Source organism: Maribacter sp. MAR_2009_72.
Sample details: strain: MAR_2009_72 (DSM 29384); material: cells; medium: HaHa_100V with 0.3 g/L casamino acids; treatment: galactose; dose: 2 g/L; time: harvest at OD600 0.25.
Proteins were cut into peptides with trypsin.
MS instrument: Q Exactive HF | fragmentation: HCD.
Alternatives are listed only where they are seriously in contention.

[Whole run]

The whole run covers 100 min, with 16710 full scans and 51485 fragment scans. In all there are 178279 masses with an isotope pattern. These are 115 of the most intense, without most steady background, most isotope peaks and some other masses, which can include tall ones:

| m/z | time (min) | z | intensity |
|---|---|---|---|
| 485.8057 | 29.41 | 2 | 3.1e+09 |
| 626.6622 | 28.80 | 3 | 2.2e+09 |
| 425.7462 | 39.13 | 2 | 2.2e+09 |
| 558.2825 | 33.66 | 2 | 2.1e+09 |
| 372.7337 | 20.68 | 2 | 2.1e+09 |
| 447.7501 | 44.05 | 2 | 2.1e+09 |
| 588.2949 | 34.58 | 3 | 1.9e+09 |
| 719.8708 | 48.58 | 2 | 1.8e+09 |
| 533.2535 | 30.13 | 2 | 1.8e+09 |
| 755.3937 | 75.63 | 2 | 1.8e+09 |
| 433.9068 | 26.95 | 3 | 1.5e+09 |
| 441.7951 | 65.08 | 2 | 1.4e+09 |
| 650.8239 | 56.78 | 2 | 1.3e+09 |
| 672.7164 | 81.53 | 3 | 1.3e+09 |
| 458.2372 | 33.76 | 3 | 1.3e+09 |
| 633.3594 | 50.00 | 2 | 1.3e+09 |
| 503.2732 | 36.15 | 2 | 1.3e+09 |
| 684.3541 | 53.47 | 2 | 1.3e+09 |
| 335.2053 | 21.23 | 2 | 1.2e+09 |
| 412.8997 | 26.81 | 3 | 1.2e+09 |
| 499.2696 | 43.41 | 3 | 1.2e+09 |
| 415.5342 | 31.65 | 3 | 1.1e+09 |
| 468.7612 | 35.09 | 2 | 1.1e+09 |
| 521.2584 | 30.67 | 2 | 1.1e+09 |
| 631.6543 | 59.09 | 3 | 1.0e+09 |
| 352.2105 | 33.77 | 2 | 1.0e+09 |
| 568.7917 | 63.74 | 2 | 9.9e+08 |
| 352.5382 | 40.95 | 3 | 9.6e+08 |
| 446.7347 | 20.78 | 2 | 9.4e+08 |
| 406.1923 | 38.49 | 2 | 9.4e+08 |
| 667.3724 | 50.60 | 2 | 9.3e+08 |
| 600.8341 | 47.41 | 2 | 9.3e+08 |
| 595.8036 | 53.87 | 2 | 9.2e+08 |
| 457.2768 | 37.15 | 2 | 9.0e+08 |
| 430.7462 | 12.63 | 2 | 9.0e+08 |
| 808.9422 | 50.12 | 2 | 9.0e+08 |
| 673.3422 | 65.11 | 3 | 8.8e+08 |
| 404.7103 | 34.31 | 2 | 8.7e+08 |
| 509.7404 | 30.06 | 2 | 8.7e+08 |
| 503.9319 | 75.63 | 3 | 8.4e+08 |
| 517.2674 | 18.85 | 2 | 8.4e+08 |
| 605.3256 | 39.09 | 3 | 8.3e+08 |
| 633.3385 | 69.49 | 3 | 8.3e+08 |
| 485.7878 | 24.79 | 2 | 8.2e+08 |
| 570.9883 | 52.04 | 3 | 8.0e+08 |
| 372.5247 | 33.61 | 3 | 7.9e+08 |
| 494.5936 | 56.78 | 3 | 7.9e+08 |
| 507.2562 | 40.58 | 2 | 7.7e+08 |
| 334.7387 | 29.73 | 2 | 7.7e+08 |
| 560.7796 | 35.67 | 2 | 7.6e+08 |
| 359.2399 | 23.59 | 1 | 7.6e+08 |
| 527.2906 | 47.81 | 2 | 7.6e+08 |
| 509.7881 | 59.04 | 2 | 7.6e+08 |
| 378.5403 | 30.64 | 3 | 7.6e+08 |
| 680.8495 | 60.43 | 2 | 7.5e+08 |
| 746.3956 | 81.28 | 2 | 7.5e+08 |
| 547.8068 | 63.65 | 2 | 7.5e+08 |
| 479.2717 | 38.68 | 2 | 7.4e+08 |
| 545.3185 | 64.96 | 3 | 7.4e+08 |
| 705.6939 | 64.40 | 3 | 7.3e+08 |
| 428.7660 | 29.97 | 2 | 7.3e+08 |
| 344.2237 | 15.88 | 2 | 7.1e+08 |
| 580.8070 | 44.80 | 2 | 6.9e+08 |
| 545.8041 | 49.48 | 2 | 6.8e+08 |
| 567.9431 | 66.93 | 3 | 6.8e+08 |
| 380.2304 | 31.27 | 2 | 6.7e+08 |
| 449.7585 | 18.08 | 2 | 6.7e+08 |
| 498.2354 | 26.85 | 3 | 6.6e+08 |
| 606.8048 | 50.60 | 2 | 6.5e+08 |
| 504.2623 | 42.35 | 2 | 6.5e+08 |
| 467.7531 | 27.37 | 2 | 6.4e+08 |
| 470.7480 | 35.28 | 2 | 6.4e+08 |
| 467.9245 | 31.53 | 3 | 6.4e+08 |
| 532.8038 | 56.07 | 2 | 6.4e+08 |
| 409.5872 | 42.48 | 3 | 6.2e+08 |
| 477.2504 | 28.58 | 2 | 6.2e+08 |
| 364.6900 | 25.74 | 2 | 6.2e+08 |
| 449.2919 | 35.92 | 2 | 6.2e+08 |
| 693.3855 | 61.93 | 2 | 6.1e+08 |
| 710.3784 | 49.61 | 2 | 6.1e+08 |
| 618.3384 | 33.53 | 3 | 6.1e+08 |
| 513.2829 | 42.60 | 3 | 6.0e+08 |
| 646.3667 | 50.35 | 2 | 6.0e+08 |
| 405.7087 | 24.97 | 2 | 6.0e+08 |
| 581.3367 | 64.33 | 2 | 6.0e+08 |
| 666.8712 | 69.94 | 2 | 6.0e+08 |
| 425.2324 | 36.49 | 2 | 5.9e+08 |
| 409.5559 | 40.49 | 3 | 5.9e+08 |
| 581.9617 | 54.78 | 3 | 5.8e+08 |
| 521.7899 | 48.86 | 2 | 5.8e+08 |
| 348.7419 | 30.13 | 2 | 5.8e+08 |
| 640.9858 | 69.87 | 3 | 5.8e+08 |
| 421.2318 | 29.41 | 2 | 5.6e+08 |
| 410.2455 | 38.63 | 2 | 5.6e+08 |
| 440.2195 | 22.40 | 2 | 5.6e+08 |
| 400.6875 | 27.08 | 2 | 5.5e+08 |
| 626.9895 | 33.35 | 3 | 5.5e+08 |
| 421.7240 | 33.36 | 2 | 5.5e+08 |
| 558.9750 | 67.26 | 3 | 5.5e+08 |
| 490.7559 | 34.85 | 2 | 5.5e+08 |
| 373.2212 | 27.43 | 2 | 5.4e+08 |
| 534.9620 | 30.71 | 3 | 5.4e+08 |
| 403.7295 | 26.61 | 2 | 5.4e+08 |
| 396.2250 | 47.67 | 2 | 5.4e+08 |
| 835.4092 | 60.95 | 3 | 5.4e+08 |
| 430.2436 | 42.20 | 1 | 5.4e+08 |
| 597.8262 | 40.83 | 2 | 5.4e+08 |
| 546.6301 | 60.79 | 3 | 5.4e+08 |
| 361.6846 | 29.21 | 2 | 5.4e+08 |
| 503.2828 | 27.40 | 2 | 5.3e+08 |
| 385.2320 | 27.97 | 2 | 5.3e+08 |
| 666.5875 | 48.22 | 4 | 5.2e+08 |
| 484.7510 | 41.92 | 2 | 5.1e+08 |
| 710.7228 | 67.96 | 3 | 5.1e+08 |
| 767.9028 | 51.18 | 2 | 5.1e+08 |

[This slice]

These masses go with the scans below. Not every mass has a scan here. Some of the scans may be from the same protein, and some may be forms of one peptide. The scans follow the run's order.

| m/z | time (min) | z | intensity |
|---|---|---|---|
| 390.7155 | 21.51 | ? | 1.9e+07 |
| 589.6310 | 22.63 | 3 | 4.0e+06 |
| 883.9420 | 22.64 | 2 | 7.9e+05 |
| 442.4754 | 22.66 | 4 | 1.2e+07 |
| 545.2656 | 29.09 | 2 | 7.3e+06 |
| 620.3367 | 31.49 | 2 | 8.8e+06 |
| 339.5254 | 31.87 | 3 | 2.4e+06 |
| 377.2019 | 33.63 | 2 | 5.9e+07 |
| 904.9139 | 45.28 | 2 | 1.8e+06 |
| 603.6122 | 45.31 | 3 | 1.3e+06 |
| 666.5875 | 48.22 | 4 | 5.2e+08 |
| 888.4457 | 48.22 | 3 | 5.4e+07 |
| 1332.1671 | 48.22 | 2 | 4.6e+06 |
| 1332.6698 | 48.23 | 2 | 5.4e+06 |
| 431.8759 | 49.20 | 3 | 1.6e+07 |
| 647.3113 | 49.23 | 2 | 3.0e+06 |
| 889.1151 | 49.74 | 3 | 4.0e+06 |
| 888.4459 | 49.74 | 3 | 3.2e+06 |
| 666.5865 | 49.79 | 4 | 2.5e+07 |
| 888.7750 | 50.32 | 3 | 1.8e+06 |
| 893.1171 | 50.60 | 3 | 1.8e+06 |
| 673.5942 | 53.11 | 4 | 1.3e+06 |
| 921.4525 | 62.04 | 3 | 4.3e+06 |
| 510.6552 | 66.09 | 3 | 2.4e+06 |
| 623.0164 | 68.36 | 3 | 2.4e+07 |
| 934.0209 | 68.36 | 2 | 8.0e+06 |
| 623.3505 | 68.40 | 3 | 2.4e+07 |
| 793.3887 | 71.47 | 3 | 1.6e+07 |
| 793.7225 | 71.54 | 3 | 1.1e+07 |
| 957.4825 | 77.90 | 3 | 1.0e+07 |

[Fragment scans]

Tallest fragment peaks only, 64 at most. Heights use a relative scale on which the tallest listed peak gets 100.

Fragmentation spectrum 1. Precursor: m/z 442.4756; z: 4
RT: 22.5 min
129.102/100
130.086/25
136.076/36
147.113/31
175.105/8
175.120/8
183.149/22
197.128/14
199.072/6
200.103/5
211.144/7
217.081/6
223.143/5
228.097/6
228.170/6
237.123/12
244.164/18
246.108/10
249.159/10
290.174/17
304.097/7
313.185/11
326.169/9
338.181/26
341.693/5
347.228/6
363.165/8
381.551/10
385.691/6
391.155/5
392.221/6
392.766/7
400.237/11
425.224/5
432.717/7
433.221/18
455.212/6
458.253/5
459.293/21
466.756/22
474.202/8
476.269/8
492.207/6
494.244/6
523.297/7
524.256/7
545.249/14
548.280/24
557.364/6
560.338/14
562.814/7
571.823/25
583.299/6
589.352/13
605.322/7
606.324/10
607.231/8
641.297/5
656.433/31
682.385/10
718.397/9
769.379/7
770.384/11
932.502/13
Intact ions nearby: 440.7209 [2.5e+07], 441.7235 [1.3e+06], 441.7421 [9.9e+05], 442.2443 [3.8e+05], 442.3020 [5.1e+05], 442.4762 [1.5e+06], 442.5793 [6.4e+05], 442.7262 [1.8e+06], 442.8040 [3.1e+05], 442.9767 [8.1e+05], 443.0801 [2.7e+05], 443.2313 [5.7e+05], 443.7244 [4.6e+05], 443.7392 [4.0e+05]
Ions assigned:
y1-H2O 129.102
immonium Y 136.076
y1 147.113
y10++ 571.823
y1-NH3 130.086
y8++ 466.756
y4 459.293
y5 560.338
y8 932.502
internal-PSK 313.185
y7-H2O++ 400.237
y10+++ 381.551
b3 246.108
internal-DPI 326.169
b6-H2O 607.231
y9++ 523.297
y10-H2O++ 562.814
b5-H2O 492.207
internal-PIDE 455.212
b3-H2O 228.097
Rank 1: SGTYTDPIDEKTPSKK
Probability correct: 0.90
Not ruled out: n/a

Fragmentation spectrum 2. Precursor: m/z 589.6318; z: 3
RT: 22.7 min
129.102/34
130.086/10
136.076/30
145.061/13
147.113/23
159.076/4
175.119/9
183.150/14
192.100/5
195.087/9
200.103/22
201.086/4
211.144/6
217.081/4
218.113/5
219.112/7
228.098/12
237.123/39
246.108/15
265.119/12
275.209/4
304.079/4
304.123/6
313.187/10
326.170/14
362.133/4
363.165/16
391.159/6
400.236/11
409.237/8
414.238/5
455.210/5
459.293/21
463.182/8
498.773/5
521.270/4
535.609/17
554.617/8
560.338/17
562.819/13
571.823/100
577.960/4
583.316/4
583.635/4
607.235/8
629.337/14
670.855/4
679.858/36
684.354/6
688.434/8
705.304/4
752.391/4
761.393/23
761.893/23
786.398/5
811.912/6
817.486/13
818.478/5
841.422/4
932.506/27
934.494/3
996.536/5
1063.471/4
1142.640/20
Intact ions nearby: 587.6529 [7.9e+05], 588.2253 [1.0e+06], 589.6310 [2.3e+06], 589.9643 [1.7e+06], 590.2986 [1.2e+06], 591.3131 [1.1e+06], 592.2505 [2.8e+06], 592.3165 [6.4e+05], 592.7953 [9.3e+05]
The same neutral mass as scan 1, at another charge and at about the same time. Shared peaks include that scan's b3, y1, y4, y5, y8 and y10++.
Ions assigned:
y10++ 571.823
internal-TY-CO 237.123
y12++ 679.858
y1-H2O 129.102
immonium Y 136.076
y8 932.506
y13++ M+1 761.893
y13++ 761.393
y1 147.113
y4 459.293
y10 1142.640
y5 560.338
b3 246.108
y11++ 629.337
internal-PI-CO 183.150
internal-DPI 326.170
y10-H2O++ 562.819
b2 145.061
y7 817.486
b3-H2O 228.098
internal-TY 265.119
y7-H2O++ 400.236
y1-NH3 130.086
internal-PSK 313.187
b6-H2O 607.235
y7++ 409.237
y6 688.434
b4-H2O 391.159
internal-PI 211.144
internal-PIDEKT 684.354
y14++ 811.912
internal-KTPS 414.238
internal-PIDE 455.210
a3 218.113
y13-H2O++ 752.391
y12-H2O++ 670.855
internal-GT 159.076
internal-TD 217.081
y2 275.209
parent-H2O+++ 583.635
Rank 1: SGTYTDPIDEKTPSKK
Probability correct: 0.99
Not ruled out: n/a

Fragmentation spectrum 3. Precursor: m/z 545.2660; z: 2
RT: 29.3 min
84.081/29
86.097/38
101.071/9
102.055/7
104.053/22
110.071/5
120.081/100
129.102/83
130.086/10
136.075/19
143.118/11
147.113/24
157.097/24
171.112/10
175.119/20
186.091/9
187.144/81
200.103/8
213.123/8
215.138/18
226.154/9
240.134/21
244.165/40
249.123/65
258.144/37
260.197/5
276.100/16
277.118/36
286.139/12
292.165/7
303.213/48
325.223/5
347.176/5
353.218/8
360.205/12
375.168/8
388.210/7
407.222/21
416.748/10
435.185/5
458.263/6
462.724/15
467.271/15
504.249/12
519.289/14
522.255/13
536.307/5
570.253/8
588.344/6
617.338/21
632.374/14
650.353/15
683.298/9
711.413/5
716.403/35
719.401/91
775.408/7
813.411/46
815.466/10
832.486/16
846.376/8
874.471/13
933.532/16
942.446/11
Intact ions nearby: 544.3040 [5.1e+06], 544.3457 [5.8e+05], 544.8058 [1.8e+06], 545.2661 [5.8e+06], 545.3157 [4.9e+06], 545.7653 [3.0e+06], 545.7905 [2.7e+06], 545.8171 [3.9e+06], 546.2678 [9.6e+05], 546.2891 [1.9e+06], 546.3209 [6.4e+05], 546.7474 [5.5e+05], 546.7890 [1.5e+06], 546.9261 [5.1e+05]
Ions assigned:
immonium F 120.081
y1-H2O 129.102
a2 249.123
y6 813.411
y2 244.165
b2 277.118
immonium K-NH3 84.081
y1 147.113
y3 407.222
immonium Y 136.075
y7-H2O++ 462.724
y5 650.353
y4 522.255
y4-H2O 504.249
y7 942.446
y1-NH3 130.086
b5 683.298
y2-H2O 226.154
b6 846.376
internal-YKDY 570.253
immonium E 102.055
Rank 1: FEYKDYPK
Probability correct: 0.99
Not ruled out: n/a

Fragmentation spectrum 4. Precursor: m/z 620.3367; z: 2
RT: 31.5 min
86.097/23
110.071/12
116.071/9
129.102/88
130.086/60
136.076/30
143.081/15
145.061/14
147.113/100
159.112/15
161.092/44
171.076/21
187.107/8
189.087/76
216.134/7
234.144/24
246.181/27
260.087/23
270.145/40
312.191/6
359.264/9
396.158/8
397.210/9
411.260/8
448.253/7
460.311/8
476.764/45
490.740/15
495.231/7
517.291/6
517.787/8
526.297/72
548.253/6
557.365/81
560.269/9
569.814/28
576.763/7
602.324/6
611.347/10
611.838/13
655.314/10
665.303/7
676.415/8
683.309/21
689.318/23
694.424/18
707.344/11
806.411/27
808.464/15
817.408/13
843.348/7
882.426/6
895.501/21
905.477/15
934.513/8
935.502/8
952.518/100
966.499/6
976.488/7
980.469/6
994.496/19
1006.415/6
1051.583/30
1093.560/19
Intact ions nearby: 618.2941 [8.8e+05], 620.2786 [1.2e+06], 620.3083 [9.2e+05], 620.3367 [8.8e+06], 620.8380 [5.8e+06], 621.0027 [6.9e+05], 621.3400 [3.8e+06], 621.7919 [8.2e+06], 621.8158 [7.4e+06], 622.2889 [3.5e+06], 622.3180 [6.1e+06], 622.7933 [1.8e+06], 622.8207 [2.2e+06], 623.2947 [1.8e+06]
Ions assigned:
y9 952.518
y1 147.113
y1-H2O 129.102
y5 557.365
b2 189.087
y10++ 526.297
y1-NH3 130.086
y9++ 476.764
a2 161.092
b3-H2O 270.145
y10 1051.583
y11++ 569.814
y2 246.181
immonium L/I 86.097
y8 895.501
b7 683.309
b2-H2O 171.076
b11 1093.560
b10 994.496
y6 694.424
internal-SV-CO 159.112
y7 808.464
internal-GS 145.061
immonium H 110.071
a7 655.314
y3 359.264
y6-H2O 676.415
y9-NH3 935.502
y4 460.311
y9-H2O 934.513
y10-NH3++ 517.787
internal-SV 187.107
internal-PTLV 411.260
y8++ 448.253
b10-H2O 976.488
b7-H2O 665.303
y10-H2O++ 517.291
a10 966.499
internal-PTL 312.191
Rank 1: TSVGSNHPTLVK
Probability correct: 0.99
Not ruled out: n/a

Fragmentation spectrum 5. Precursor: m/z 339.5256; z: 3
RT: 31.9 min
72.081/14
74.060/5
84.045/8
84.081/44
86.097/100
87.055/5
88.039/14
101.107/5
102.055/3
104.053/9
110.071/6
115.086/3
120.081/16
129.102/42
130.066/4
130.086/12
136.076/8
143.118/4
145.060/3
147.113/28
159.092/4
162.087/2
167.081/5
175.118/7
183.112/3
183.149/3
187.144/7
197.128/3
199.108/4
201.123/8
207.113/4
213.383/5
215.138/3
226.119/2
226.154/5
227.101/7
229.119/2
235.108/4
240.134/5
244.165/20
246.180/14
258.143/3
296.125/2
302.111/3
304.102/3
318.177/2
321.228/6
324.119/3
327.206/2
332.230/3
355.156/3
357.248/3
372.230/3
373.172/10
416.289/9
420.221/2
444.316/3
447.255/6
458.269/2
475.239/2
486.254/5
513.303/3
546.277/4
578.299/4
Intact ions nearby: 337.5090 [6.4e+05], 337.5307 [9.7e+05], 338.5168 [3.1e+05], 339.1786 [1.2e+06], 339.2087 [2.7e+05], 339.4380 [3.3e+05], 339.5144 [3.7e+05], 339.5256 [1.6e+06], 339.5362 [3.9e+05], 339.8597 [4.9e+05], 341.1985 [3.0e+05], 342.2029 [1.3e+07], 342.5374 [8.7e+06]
Ions assigned:
immonium L/I 86.097
immonium K-NH3 84.081
y1-H2O 129.102
y1 147.113
immonium V 72.081
immonium D 88.039
y2 246.180
y1-NH3 130.086
b3 373.172
y4 416.289
internal-DL-CO 201.123
immonium E-H2O 84.045
b2-H2O 240.134
a1 101.107
y1++ 74.060
b4 486.254
b2 258.143
y5-H2O 513.303
b3-H2O 355.156
immonium E 102.055
internal-DL 229.119
Rank 1: KEDLDGLVK
Probability correct: 0.85
Not ruled out: n/a

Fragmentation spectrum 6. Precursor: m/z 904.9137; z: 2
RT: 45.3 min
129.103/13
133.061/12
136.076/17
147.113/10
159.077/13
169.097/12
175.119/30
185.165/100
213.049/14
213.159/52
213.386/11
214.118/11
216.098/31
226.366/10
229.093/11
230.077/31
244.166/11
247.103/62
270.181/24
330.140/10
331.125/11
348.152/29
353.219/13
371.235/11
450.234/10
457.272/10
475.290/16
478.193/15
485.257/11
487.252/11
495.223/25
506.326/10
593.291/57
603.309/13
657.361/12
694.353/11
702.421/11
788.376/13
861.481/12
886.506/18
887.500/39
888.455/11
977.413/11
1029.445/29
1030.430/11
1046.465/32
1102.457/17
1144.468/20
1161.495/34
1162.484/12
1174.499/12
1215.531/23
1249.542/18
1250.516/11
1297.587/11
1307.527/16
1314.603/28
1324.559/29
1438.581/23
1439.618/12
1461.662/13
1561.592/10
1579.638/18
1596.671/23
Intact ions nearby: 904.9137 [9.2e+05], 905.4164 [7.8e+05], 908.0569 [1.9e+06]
Ions assigned:
a2 185.165
y2 247.103
b2 213.159
y11 1161.495
y10 1046.465
y2-NH3 230.077
internal-TN 216.098
y10-NH3 1029.445
y12 1324.559
y3 348.152
b13 1314.603
y4 495.223
b3 270.181
b12 1215.531
y15 1596.671
y13 1438.581
y11-NH3 1144.468
y15-NH3 1579.638
immonium Y 136.076
y12-NH3 1307.527
y4-NH3 478.193
b14 1461.662
b4-H2O 353.219
internal-GT 159.077
y7 788.376
y1 133.061
y2-H2O 229.093
b13-NH3 1297.587
b4 371.235
y3-NH3 331.125
y3-H2O 330.140
Rank 1: VLGTNYDGSNHGVFTNN
Probability correct: 0.99
Not ruled out: n/a

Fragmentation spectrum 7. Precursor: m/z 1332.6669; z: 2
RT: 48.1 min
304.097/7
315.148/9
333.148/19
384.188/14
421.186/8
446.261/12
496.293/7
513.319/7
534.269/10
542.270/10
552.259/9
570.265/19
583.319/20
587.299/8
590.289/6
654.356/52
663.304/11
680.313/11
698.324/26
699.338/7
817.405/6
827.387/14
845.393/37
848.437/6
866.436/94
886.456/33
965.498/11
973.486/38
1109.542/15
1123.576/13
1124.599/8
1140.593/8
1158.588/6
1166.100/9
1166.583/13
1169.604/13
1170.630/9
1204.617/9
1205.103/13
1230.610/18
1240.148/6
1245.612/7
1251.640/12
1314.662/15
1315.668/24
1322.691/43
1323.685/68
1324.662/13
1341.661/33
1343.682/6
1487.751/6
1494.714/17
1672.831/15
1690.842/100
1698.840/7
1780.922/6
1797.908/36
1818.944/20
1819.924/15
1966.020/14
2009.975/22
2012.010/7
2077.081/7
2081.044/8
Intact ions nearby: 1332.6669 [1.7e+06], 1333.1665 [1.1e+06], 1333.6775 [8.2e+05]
Ions assigned:
y18 1690.842
y8 866.436
y14 M+1 1323.685
y6 654.356
y14 1322.691
b9 973.486
b8 845.393
b19 1797.908
b13 1341.661
b7 698.324
b21 2009.975
y5 583.319
y19 1818.944
b6 570.265
b25++ 1230.610
y16 1494.714
b23++ 1109.542
y18-H2O 1672.831
b5 384.188
y20 1966.020
b8-H2O 827.387
y11 1123.576
b11 1169.604
y4 446.261
y13 1251.640
b7-H2O 680.313
y9 965.498
internal-PDAHI 534.269
a6 542.270
y24++ 1204.617
b6-H2O 552.259
b24++ 1166.100
internal-WQ 315.148
b22 2081.044
y22++ 1140.593
internal-PDAH 421.186
b18 1698.840
a8 817.405
y8-H2O 848.437
Rank 1: SPAGAWQFKPVGDAGAGTVPDAHIEGK isolated at M+1
Probability correct: 0.99
Not ruled out: n/a

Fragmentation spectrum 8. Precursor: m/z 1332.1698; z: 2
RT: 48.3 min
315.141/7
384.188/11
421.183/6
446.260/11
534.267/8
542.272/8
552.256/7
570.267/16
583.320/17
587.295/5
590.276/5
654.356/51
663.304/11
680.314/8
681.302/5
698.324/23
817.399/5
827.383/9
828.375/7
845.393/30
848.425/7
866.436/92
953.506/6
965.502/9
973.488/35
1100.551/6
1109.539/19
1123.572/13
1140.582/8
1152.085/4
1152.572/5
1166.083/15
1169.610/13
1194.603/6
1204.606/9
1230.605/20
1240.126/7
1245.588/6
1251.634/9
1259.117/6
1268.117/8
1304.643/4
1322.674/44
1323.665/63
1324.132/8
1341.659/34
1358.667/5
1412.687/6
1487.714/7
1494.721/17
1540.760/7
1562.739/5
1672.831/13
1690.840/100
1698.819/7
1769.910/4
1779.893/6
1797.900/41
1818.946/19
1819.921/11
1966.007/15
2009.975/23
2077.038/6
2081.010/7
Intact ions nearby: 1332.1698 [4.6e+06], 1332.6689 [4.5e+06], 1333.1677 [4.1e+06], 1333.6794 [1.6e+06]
Ions assigned:
y18 1690.840
y8 866.436
parent-NH3++ 1323.665
y6 654.356
y14 1322.674
b19 1797.900
b9 973.488
b13 1341.659
b8 845.393
b7 698.324
b21 2009.975
b25++ 1230.605
b23++ 1109.539
y19 1818.946
y16 1494.721
y5 583.320
b6 570.267
b24++ 1166.083
y20 1966.007
b11 1169.610
y11 1123.572
y18-H2O 1672.831
b5 384.188
y4 446.260
y13 1251.634
y9 965.502
y24++ 1204.606
b8-H2O 827.383
a6 542.272
b7-H2O 680.314
y22++ 1140.582
internal-PDAHI 534.267
b18 1698.819
b22 2081.010
b16 1540.760
y8-H2O 848.425
b6-H2O 552.256
y25++ 1240.126
b8-NH3 828.375
b19-H2O 1779.893
b26++ 1259.117
internal-PDAH 421.183
y21-NH3 2077.038
y12 1194.603
b14 1412.687
a8 817.399
b7-NH3 681.302
b11-NH3 1152.572
y14-H2O 1304.643
Rank 1: SPAGAWQFKPVGDAGAGTVPDAHIEGK
Probability correct: 0.99
Not ruled out: n/a

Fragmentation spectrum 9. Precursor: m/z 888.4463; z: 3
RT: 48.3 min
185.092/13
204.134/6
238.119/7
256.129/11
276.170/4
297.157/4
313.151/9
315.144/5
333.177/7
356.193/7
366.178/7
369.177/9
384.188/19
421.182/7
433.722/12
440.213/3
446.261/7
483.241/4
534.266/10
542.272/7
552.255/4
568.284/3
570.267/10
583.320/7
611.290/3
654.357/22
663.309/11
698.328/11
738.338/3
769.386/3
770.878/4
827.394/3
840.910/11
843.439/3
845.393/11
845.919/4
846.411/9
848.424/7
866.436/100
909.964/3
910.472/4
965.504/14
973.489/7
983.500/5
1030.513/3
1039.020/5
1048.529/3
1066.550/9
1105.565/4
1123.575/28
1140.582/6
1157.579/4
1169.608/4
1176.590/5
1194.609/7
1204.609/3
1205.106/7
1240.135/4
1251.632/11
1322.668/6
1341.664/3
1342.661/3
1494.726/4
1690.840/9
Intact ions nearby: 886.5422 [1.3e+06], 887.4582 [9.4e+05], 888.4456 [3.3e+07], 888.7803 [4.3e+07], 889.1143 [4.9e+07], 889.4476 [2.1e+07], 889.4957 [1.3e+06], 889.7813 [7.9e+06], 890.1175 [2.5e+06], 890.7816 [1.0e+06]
The same neutral mass as scan 8, in a different charge state and at about the same time. The peaks in common include scan 8's y11, y12, y13, y14, y16, y18, y22++ and y24++.
Ions assigned:
y8 866.436
y11 1123.575
y6 654.357
b5 384.188
y9 965.504
b2 185.092
y8++ 433.722
y13 1251.632
b3 256.129
b7 698.328
b18-H2O++ 840.910
b8 845.393
internal-PDAHIE 663.309
b6 570.267
internal-PDAHI 534.266
internal-PVGD 369.177
b4 313.151
y10 1066.550
y18 1690.840
y5 583.320
b9 973.489
y12 1194.609
y3 333.177
b5-H2O 366.178
y4 446.261
a5 356.193
a6 542.272
y8-H2O 848.424
internal-PDAH 421.182
b3-H2O 238.119
y24++ M+1 1205.106
y14 1322.668
y22++ 1140.582
y2 204.134
internal-WQ 315.144
y20++ 983.500
y21-NH3++ 1039.020
y12-H2O 1176.590
y18++ 845.919
b11 1169.608
y11-H2O 1105.565
internal-PAGA 297.157
y16 1494.726
y19++ M+1 910.472
b16++ 770.878
internal-FK 276.170
b6-H2O 552.255
b13 M+1 1342.661
internal-PAGAWQ 611.290
y7 769.386
b13 1341.664
internal-PVGDA 440.213
y24++ 1204.609
y19++ 909.964
Rank 1: SPAGAWQFKPVGDAGAGTVPDAHIEGK
Probability correct: 0.99
Not ruled out: n/a

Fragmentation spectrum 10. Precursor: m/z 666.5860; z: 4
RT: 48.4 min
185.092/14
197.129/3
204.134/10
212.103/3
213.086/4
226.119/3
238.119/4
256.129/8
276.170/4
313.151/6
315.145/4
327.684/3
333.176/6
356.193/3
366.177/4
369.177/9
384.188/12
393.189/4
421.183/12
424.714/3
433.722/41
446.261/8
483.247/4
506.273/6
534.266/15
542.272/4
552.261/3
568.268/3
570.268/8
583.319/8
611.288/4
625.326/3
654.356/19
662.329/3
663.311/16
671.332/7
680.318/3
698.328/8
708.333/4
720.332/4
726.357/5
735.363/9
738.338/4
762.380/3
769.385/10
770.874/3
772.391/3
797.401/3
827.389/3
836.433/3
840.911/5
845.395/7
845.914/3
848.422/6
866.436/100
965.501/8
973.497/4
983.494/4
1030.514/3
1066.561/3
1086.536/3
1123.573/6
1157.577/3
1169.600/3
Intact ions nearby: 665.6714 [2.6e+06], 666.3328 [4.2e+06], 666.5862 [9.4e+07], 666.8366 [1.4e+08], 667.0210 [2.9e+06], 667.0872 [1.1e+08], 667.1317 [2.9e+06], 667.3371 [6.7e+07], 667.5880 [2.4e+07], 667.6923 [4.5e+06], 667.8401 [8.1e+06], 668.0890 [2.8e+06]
Same neutral mass as scan 9, in a different charge state and at about the same time. The peaks in common include that scan's y7, y8, y8++, y9, y10, y11, y18++ and y20++.
Ions assigned:
y8 866.436
y8++ 433.722
y6 654.356
internal-PDAHIE 663.311
internal-PDAHI 534.266
b2 185.092
b5 384.188
internal-PDAH 421.183
y7 769.385
y2 204.134
b15++ 735.363
internal-PVGD 369.177
b7 698.328
y9 965.501
y5 583.319
y4 446.261
b3 256.129
b6 570.268
b8 845.395
b13++ 671.332
y3 333.176
y11 1123.573
y8-H2O 848.422
b4 313.151
b15-H2O++ 726.357
b18-H2O++ 840.911
b3-H2O 238.119
b5-H2O 366.177
internal-PD 213.086
a6 542.272
internal-WQ 315.145
b9 973.497
internal-FK 276.170
y20++ 983.494
y8-H2O++ 424.714
b24-NH3++ 1157.577
b8-H2O 827.389
y10+++ 356.193
parent-NH3++++ 662.329
internal-PV 197.129
b7-H2O 680.318
y6++ 327.684
b6-H2O 552.261
b11 1169.600
b16++ 770.874
y18++ 845.914
y10 1066.561
y17++ 797.401
internal-PAG 226.119
Rank 1: SPAGAWQFKPVGDAGAGTVPDAHIEGK
Probability correct: 0.99
Not ruled out: n/a

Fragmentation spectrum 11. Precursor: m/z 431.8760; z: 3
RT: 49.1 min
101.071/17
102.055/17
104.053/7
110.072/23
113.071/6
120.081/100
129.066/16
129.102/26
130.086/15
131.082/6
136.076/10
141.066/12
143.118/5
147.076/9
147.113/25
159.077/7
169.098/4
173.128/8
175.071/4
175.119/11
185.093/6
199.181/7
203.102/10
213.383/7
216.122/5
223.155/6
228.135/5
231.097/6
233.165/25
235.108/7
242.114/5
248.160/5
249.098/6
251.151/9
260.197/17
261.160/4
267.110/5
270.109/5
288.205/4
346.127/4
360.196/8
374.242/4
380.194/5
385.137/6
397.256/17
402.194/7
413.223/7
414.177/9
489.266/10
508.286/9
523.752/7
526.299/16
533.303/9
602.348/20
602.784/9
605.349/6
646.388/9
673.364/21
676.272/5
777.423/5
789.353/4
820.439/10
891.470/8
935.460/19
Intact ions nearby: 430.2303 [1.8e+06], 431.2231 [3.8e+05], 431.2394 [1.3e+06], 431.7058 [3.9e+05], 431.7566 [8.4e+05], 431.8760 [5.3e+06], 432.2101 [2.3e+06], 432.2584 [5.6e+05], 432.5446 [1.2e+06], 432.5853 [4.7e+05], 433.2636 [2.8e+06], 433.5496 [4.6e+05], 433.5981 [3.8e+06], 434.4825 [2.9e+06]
Ions assigned:
immonium F 120.081
y1-H2O 129.102
y1 147.113
immonium H 110.072
y5 673.364
y7 935.460
y2 260.197
immonium E 102.055
a2 101.071
y3 397.256
y4 526.299
b2 129.066
y1-NH3 130.086
internal-GT-H2O 141.066
internal-TE-CO 203.102
y6 820.439
internal-HI 251.151
y10-H2O++ 602.784
internal-FEH 414.177
y4-H2O 508.286
internal-GT 159.077
y8-H2O++ 523.752
internal-GT-CO 131.082
internal-TE 231.097
internal-HI-CO 223.155
internal-EH-H2O 249.098
internal-EH 267.110
internal-EHI 380.194
internal-TED 346.127
Rank 1: AGTEDFFEHIK
Probability correct: 0.99
Not ruled out: n/a

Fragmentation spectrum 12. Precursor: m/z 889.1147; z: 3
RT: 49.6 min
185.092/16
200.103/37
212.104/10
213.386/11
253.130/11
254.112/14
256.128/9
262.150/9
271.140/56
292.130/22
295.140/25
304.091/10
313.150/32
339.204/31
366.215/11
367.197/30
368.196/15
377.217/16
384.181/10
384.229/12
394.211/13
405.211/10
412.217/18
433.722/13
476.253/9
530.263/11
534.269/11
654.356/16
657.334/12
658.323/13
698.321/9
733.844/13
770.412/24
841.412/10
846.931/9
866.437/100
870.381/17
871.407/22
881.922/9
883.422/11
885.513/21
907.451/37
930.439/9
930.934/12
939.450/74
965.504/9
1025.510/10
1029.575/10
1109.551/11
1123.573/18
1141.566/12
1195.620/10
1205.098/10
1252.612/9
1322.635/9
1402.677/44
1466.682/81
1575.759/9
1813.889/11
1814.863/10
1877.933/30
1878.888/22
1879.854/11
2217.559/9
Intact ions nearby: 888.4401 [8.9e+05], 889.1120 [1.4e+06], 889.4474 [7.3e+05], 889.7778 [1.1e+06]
Ions assigned:
y8 866.437
internal-AGA 200.103
b4 313.150
b4-H2O 295.140
y11 1123.573
b2 185.092
y6 654.356
y8++ 433.722
internal-PDAHI 534.269
b7 698.321
b3 256.128
y9 965.504
Rank 1: SPAGAWQFKPVGDAGAGTVPDAHIEGK isolated at M+2
Probability correct: 0.90
Not ruled out: n/a

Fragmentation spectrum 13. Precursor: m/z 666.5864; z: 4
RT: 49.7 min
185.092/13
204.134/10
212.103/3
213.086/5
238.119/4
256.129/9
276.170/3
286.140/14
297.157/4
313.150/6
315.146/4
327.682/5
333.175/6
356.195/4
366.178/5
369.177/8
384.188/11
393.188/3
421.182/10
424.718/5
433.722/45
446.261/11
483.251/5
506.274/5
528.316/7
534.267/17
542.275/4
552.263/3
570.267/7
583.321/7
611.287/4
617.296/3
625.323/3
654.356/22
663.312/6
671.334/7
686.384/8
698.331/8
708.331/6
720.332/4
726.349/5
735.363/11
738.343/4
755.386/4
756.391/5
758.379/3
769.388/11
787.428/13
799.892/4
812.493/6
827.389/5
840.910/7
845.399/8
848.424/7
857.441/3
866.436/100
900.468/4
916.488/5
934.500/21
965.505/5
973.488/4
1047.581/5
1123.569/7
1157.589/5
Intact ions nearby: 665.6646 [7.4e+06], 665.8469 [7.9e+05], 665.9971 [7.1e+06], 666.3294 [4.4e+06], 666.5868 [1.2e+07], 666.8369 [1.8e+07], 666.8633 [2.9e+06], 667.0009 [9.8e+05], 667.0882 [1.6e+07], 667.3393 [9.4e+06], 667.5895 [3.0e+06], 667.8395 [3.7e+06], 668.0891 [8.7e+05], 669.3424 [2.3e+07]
The same neutral mass as scan 9, at another charge. Shared peaks include that scan's y4, y5, y6, y7, y8, y8++, y9 and y11.
Ions assigned:
y8 866.436
y8++ 433.722
y6 654.356
internal-PDAHI 534.267
b2 185.092
b15++ 735.363
y4 446.261
b5 384.188
y7 769.388
internal-PDAH 421.182
y2 204.134
b3 256.129
b7 698.331
internal-PVGD 369.177
b8 845.399
b13++ 671.334
b18-H2O++ 840.910
y5 583.321
y11 1123.569
b6 570.267
y8-H2O 848.424
b4 313.150
y3 333.175
internal-PDAHIE 663.312
y9 965.505
b5-H2O 366.178
b8-H2O 827.389
y8-H2O++ 424.718
y6++ 327.682
y9++ 483.251
internal-PD 213.086
b3-H2O 238.119
b9 973.488
a6 542.275
a5 356.195
internal-WQ 315.146
internal-PAGA 297.157
internal-FK 276.170
Rank 1: SPAGAWQFKPVGDAGAGTVPDAHIEGK
Probability correct: 0.99
Not ruled out: n/a

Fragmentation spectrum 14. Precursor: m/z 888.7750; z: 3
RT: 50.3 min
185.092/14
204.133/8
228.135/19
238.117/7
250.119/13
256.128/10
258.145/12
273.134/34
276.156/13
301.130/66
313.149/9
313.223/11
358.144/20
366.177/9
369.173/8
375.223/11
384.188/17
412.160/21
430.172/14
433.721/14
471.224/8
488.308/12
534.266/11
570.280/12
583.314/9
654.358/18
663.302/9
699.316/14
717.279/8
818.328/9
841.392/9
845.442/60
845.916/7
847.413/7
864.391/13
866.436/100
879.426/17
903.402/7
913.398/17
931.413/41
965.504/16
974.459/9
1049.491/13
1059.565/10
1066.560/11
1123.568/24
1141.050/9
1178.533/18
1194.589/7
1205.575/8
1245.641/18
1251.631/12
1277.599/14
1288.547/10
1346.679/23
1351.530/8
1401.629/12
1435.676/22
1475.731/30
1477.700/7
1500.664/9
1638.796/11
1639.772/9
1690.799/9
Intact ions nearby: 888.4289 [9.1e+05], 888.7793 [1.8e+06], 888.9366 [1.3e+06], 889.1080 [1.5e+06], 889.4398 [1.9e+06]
Compared with scan 8, this peptide measures about 0.98 Da heavier. Recurring here: that scan's b5, y5, y6, y8, y9, y11, y12 and y13. Shifted by that mass, divided by the ion's charge: that scan's b7 to 699.316, b9 to 974.459, y22++ to 1141.050.
Ions assigned:
y8 866.436
y11 1123.568
a3 228.135
y6 654.358
b5 384.188
y9 965.504
b7 699.316
b2 185.092
y8++ 433.721
internal-GTV 258.145
y13 1251.631
internal-PDAHI 534.266
y10 1066.560
b3 256.128
b18-H2O++ 841.392
y5 583.314
b13-NH3++ 663.302
b9 974.459
y22++ 1141.050
b4 313.149
b5-H2O 366.177
internal-PVGD 369.173
y2 204.133
b3-H2O 238.117
y18++ 845.916
y12 1194.589
y16-NH3 1477.700
Rank 1: SPAGAWQ[+0.9840]FKPVGDAGAGTVPDAHIEGK
Probability correct: 0.90
Not ruled out: n/a

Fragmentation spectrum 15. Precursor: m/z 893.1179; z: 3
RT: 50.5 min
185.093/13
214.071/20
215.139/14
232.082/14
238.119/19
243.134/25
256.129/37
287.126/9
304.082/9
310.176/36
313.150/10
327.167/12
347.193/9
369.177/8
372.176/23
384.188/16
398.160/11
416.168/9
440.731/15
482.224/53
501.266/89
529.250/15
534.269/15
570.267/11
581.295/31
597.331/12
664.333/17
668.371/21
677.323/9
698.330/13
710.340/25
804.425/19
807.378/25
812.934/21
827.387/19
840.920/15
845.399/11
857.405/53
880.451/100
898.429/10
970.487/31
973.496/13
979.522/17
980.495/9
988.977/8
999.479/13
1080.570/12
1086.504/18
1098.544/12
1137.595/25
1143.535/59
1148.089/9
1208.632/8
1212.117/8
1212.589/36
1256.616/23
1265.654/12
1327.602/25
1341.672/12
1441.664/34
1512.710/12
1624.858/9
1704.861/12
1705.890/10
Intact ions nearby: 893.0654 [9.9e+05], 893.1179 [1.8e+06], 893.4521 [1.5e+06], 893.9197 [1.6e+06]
Relative to scan 8, this peptide measures about 14.01 Da heavier. Shared peaks include that scan's b5, b6, b7, b8, b9 and b13. Shifted by that mass: that scan's y5 to 597.331, y6 to 668.371, y8 to 880.451, y9 to 979.522, y11 to 1137.595.
Ions assigned:
y8 880.451
b3 256.129
y11 1137.595
y6 668.371
b8-H2O 827.387
b3-H2O 238.119
y9 979.522
b5 384.188
internal-PDAHI 534.269
y8++ 440.731
b18-H2O++ 840.920
b2 185.093
b7 698.330
b9 973.496
y5 597.331
y18 1704.861
b13 1341.672
y13 1265.654
y10 1080.570
b8 845.399
b6 570.267
b4 313.150
y3 347.193
internal-PDAHIE[+14.0157] 677.323
y12 1208.632
internal-PVGD 369.177
Rank 1: SPAGAWQFKPVGDAGAGTVPDAHIE[+14.0157]GK
Probability correct: 0.85
Not ruled out: n/a

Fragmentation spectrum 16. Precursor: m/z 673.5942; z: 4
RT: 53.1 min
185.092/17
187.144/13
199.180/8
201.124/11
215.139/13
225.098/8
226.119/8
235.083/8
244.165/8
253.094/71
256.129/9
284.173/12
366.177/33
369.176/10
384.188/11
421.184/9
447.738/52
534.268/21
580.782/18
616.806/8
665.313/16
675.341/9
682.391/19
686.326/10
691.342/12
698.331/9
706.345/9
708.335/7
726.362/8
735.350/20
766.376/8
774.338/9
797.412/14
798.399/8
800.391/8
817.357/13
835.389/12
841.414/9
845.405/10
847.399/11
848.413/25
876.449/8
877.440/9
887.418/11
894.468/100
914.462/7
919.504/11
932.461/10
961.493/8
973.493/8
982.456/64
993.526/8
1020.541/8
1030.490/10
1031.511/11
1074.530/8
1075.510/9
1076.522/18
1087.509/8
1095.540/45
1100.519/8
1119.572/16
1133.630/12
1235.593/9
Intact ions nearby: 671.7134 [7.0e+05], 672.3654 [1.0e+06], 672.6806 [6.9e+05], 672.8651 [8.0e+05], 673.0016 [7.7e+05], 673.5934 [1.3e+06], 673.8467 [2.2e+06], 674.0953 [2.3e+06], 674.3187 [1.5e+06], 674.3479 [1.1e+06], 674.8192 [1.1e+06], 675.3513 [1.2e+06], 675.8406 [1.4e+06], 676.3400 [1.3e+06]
Ions assigned: nothing assigned
Rank 1: unassigned

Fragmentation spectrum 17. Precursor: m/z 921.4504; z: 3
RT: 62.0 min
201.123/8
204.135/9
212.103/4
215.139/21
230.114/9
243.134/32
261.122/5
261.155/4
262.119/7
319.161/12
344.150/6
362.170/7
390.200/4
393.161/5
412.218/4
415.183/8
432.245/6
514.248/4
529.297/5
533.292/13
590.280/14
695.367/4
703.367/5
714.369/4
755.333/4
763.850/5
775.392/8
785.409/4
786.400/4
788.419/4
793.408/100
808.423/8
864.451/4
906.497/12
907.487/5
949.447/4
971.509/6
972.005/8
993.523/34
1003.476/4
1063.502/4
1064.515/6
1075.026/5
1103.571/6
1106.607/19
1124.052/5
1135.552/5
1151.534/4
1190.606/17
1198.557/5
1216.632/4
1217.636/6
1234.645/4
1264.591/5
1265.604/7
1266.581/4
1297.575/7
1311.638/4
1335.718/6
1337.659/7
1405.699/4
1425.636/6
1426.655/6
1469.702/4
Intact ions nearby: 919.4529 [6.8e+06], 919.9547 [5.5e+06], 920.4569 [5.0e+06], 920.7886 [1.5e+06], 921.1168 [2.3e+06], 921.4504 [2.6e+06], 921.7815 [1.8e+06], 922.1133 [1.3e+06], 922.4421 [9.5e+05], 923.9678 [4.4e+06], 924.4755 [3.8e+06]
Ions assigned:
y7 793.408
y9 993.523
b2 243.134
a2 215.139
y10 1106.607
internal-PYTID 590.280
y5 533.292
y3 319.161
y8 906.497
y2 204.135
internal-QT 230.114
y7-H2O 775.392
internal-LS 201.123
b11 1297.575
internal-PYT 362.170
internal-FN 262.119
y12 1335.718
y4 432.245
b12 1425.636
y11-NH3 1217.636
b13++ 763.850
internal-PY 261.122
internal-QT-H2O 212.103
b3 390.200
b13-NH3++ 755.333
Rank 1: LEFNSDYNKDAQTQLSIPYTIDGK isolated at M+2
Probability correct: 0.98
Not ruled out: n/a

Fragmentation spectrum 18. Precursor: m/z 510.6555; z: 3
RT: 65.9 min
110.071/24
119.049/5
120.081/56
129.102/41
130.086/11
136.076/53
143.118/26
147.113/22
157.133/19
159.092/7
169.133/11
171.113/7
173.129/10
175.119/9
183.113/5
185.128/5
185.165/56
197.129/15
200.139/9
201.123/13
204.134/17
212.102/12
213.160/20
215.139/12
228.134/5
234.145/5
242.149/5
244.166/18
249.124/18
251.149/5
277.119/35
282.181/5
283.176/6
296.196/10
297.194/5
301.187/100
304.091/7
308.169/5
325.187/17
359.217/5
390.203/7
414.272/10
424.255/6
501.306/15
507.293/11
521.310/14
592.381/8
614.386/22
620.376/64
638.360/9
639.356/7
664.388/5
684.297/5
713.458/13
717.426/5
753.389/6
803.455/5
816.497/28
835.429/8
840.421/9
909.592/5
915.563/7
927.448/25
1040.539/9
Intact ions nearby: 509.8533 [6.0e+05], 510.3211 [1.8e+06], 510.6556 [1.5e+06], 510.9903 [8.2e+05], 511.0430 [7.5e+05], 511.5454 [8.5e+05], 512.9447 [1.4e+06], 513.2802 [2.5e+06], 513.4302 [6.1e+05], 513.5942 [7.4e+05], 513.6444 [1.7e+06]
Ions assigned:
y3 301.187
b6 620.376
y1-H2O 129.102
b8 816.497
y1 147.113
y6 614.386
y2 204.134
internal-PNI 325.187
y5 501.306
b2 197.129
internal-PVPNI 521.310
y7 713.458
a2 169.133
b5 507.293
y1-NH3 130.086
b3 296.196
y4 414.272
a6 592.381
b9 915.563
y3-H2O 283.176
internal-VPNI 424.255
b7 717.426
y5-H2O++ 242.149
Rank 1: VPVPNIPVVISIPGK isolated at M+1
Probability correct: 0.99
Not ruled out: n/a

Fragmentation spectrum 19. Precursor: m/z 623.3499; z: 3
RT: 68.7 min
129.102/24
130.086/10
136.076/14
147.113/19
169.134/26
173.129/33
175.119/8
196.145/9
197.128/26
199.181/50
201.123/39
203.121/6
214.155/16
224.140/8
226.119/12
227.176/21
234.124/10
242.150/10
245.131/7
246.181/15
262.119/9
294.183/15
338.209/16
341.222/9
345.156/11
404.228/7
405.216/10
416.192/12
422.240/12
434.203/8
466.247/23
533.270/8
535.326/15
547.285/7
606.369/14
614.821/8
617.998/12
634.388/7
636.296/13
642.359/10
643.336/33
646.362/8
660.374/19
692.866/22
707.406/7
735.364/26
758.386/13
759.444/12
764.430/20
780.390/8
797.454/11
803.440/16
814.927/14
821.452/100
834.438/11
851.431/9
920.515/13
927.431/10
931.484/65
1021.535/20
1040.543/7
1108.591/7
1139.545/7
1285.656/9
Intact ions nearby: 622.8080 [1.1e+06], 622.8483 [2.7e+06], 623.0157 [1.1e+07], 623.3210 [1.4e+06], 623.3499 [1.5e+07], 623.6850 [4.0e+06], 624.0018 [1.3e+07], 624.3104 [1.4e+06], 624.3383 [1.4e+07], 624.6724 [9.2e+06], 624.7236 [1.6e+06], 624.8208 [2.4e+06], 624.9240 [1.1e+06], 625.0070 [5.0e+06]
Ions assigned:
y8 821.452
a2 199.181
b6-NH3 643.336
y1-H2O 129.102
b2 227.176
y7 764.430
y1 147.113
b6 660.374
y8-H2O 803.440
y4 535.326
y2 294.183
y5 606.369
y9 920.515
y3 422.240
b7 759.444
y1-NH3 130.086
b6-H2O 642.359
y3-NH3 405.216
b3 341.222
internal-NFTA 434.203
y3-H2O 404.228
y11 1108.591
y6 707.406
Rank 1: LINFTAVSTVGGTALQFK isolated at M+1
Probability correct: 0.99
Not ruled out: n/a

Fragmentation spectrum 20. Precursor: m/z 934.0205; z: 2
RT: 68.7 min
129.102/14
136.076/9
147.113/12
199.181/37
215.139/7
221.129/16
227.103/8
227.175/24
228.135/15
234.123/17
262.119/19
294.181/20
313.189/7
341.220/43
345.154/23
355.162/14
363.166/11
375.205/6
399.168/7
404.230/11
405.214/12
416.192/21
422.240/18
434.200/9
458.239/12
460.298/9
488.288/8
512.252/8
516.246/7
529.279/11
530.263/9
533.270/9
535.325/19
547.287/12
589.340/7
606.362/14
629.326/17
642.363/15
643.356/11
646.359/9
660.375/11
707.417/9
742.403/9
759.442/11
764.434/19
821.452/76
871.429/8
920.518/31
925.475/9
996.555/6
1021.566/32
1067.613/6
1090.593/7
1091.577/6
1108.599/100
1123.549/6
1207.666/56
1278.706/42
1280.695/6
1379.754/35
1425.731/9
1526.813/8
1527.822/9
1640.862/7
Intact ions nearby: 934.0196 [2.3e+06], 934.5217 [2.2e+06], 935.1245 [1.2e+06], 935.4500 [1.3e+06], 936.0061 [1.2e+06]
Ions assigned:
y11 1108.599
y8 821.452
y12 1207.666
b3 341.220
y13 1278.706
a2 199.181
y14 1379.754
y10 1021.566
y9 920.518
b2 227.175
internal-NFT-H2O 345.154
y2 294.181
internal-NF 262.119
y7 764.434
y4 535.325
y3 422.240
internal-NF-CO 234.123
internal-IN 228.135
b6-H2O 642.363
y5 606.362
y1-H2O 129.102
y3-NH3 405.214
y1 147.113
internal-NFT 363.166
b7 759.442
b6 660.375
y3-H2O 404.230
y15 M+1 1527.822
y6 707.417
y15 1526.813
b4 488.288
internal-ALQ 313.189
y11-H2O 1090.593
y16 1640.862
b5 589.340
internal-INF 375.205
y11-NH3 1091.577
Rank 1: LINFTAVSTVGGTALQFK
Probability correct: 0.99
Not ruled out: n/a

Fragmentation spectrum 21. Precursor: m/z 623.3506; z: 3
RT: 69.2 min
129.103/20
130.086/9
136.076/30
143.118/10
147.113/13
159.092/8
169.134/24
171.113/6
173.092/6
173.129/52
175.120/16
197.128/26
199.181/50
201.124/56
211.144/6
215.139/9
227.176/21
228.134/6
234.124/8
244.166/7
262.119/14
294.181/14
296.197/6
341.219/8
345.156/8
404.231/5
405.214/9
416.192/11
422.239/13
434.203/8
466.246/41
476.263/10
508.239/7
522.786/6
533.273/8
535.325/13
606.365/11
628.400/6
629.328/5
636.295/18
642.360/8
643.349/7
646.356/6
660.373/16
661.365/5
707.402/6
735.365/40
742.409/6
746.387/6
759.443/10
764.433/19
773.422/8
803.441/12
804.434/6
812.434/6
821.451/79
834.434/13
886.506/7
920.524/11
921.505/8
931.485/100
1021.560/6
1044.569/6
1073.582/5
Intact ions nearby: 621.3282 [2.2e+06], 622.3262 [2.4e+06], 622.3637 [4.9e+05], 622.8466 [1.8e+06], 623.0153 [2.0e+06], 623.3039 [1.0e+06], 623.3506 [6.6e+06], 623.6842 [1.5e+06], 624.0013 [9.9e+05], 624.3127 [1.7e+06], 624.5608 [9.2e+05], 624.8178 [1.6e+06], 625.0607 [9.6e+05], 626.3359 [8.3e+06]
Ions assigned:
y8 821.451
a2 199.181
b2 227.176
y1-H2O 129.103
y7 764.433
b6 660.373
y2 294.181
y1 147.113
y4 535.325
y3 422.239
y8-H2O 803.441
y9 920.524
y5 606.365
b7 759.443
y3-NH3 405.214
y1-NH3 130.086
internal-NFTA 434.203
b3 341.219
b6-H2O 642.360
b6-NH3 643.349
y6 707.402
y10 1021.560
b7-NH3 742.409
y8-NH3 804.434
y16-NH3++ 812.434
y3-H2O 404.231
Rank 1: LINFTAVSTVGGTALQFK isolated at M+1
Probability correct: 0.99
Not ruled out: n/a

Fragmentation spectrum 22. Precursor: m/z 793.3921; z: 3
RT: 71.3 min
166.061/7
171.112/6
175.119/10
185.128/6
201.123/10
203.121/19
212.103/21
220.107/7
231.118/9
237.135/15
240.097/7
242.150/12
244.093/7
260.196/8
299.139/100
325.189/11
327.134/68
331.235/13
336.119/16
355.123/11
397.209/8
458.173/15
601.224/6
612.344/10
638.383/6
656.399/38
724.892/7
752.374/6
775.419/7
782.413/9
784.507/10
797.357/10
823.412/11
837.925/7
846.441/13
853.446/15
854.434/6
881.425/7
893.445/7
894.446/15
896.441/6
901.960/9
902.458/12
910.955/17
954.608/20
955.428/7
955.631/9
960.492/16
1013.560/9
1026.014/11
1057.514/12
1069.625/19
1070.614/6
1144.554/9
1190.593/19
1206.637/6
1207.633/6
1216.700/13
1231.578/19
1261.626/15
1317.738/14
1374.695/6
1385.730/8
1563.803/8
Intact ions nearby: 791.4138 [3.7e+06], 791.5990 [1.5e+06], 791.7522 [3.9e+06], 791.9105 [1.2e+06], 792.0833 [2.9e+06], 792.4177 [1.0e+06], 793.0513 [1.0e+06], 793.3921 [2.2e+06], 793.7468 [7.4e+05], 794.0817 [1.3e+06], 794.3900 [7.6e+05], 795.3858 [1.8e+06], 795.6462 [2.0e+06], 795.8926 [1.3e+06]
Ions assigned:
a2 299.139
b2 327.134
y6 656.399
y9 954.608
internal-MV-CO 203.121
y10 1069.625
y16++ 910.955
y17++ 960.492
b3 458.173
y12 1317.738
y3 331.235
y15++ 846.441
y11 1216.700
y16-NH3++ 902.458
y18++ 1026.014
y7 784.507
internal-MV 231.118
y16-H2O++ 901.960
y14++ 782.413
y2 260.196
internal-PLDA 397.209
y14 1563.803
y15-NH3++ 837.925
y13++ 724.892
internal-QD 244.093
internal-AI 185.128
y6-H2O 638.383
internal-GL 171.112
Rank 1: YYMVEQDMTFDGLKPLDAIK isolated at M+1
Probability correct: 0.99
Not ruled out: n/a

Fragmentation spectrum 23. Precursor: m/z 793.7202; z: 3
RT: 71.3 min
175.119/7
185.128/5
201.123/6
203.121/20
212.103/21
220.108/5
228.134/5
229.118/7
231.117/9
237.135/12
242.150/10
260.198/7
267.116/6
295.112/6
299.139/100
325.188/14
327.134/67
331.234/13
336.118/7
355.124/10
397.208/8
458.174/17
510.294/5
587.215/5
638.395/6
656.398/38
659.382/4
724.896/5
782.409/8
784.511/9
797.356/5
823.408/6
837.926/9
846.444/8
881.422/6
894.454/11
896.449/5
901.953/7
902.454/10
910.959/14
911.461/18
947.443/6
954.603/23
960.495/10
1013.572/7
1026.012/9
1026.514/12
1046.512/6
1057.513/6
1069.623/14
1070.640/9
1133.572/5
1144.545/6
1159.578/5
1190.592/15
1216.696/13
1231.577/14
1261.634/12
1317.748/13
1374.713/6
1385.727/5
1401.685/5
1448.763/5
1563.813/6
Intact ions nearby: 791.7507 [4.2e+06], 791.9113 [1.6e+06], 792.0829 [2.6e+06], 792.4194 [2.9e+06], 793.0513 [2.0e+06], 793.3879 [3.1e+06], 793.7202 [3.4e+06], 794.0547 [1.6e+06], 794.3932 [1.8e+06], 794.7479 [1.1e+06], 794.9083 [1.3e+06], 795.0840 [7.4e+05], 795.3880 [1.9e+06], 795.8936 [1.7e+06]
Ions assigned:
a2 299.139
b2 327.134
y6 656.398
y9 954.603
internal-MV-CO 203.121
y16++ M+1 911.461
b3 458.174
y16++ 910.959
y10 1069.623
y12 1317.748
y11 1216.696
y3 331.234
y18++ M+1 1026.514
y16-NH3++ 902.454
y17++ 960.495
internal-MV 231.117
y15-NH3++ 837.926
y18++ 1026.012
internal-PLDA 397.208
y15++ 846.444
y14++ 782.409
y16-H2O++ 901.953
y2 260.198
internal-VE 229.118
internal-VE-CO 201.123
internal-YM 295.112
internal-YM-CO 267.116
y14 1563.813
y6-H2O 638.395
y13++ 724.896
internal-AI 185.128
internal-PLDAI 510.294
y12++ 659.382
Rank 1: YYMVEQDMTFDGLKPLDAIK isolated at M+2
Probability correct: 0.99
Not ruled out: n/a

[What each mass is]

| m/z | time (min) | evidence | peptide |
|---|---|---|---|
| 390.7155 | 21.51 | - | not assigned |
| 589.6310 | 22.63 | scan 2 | SGTYTDPIDEKTPSKK |
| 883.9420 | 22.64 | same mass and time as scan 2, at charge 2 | SGTYTDPIDEKTPSKK |
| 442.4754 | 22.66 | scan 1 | SGTYTDPIDEKTPSKK |
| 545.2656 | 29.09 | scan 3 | FEYKDYPK |
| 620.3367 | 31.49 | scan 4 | TSVGSNHPTLVK |
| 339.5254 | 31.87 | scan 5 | KEDLDGLVK |
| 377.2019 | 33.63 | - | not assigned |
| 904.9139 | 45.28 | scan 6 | VLGTNYDGSNHGVFTNN |
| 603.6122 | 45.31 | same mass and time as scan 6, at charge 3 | VLGTNYDGSNHGVFTNN |
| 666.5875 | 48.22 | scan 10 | SPAGAWQFKPVGDAGAGTVPDAHIEGK |
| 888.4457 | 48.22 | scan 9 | SPAGAWQFKPVGDAGAGTVPDAHIEGK |
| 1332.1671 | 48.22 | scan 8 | SPAGAWQFKPVGDAGAGTVPDAHIEGK |
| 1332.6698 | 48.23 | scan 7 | SPAGAWQFKPVGDAGAGTVPDAHIEGK isolated at M+1 |
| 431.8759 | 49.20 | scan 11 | AGTEDFFEHIK |
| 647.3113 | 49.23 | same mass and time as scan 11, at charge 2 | AGTEDFFEHIK |
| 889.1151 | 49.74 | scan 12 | SPAGAWQFKPVGDAGAGTVPDAHIEGK isolated at M+2 |
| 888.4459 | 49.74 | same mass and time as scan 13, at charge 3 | SPAGAWQFKPVGDAGAGTVPDAHIEGK |
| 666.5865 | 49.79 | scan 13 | SPAGAWQFKPVGDAGAGTVPDAHIEGK |
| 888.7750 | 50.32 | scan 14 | SPAGAWQ[+0.9840]FKPVGDAGAGTVPDAHIEGK |
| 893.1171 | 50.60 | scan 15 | SPAGAWQFKPVGDAGAGTVPDAHIE[+14.0157]GK |
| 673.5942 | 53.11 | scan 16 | not assigned |
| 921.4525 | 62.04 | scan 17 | LEFNSDYNKDAQTQLSIPYTIDGK isolated at M+2 |
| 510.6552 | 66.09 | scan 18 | VPVPNIPVVISIPGK isolated at M+1 |
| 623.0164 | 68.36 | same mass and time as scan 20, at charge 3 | LINFTAVSTVGGTALQFK |
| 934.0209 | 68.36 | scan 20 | LINFTAVSTVGGTALQFK |
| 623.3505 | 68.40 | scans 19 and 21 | LINFTAVSTVGGTALQFK isolated at M+1 |
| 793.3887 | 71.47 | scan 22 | YYMVEQDMTFDGLKPLDAIK isolated at M+1 |
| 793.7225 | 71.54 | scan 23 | YYMVEQDMTFDGLKPLDAIK isolated at M+2 |
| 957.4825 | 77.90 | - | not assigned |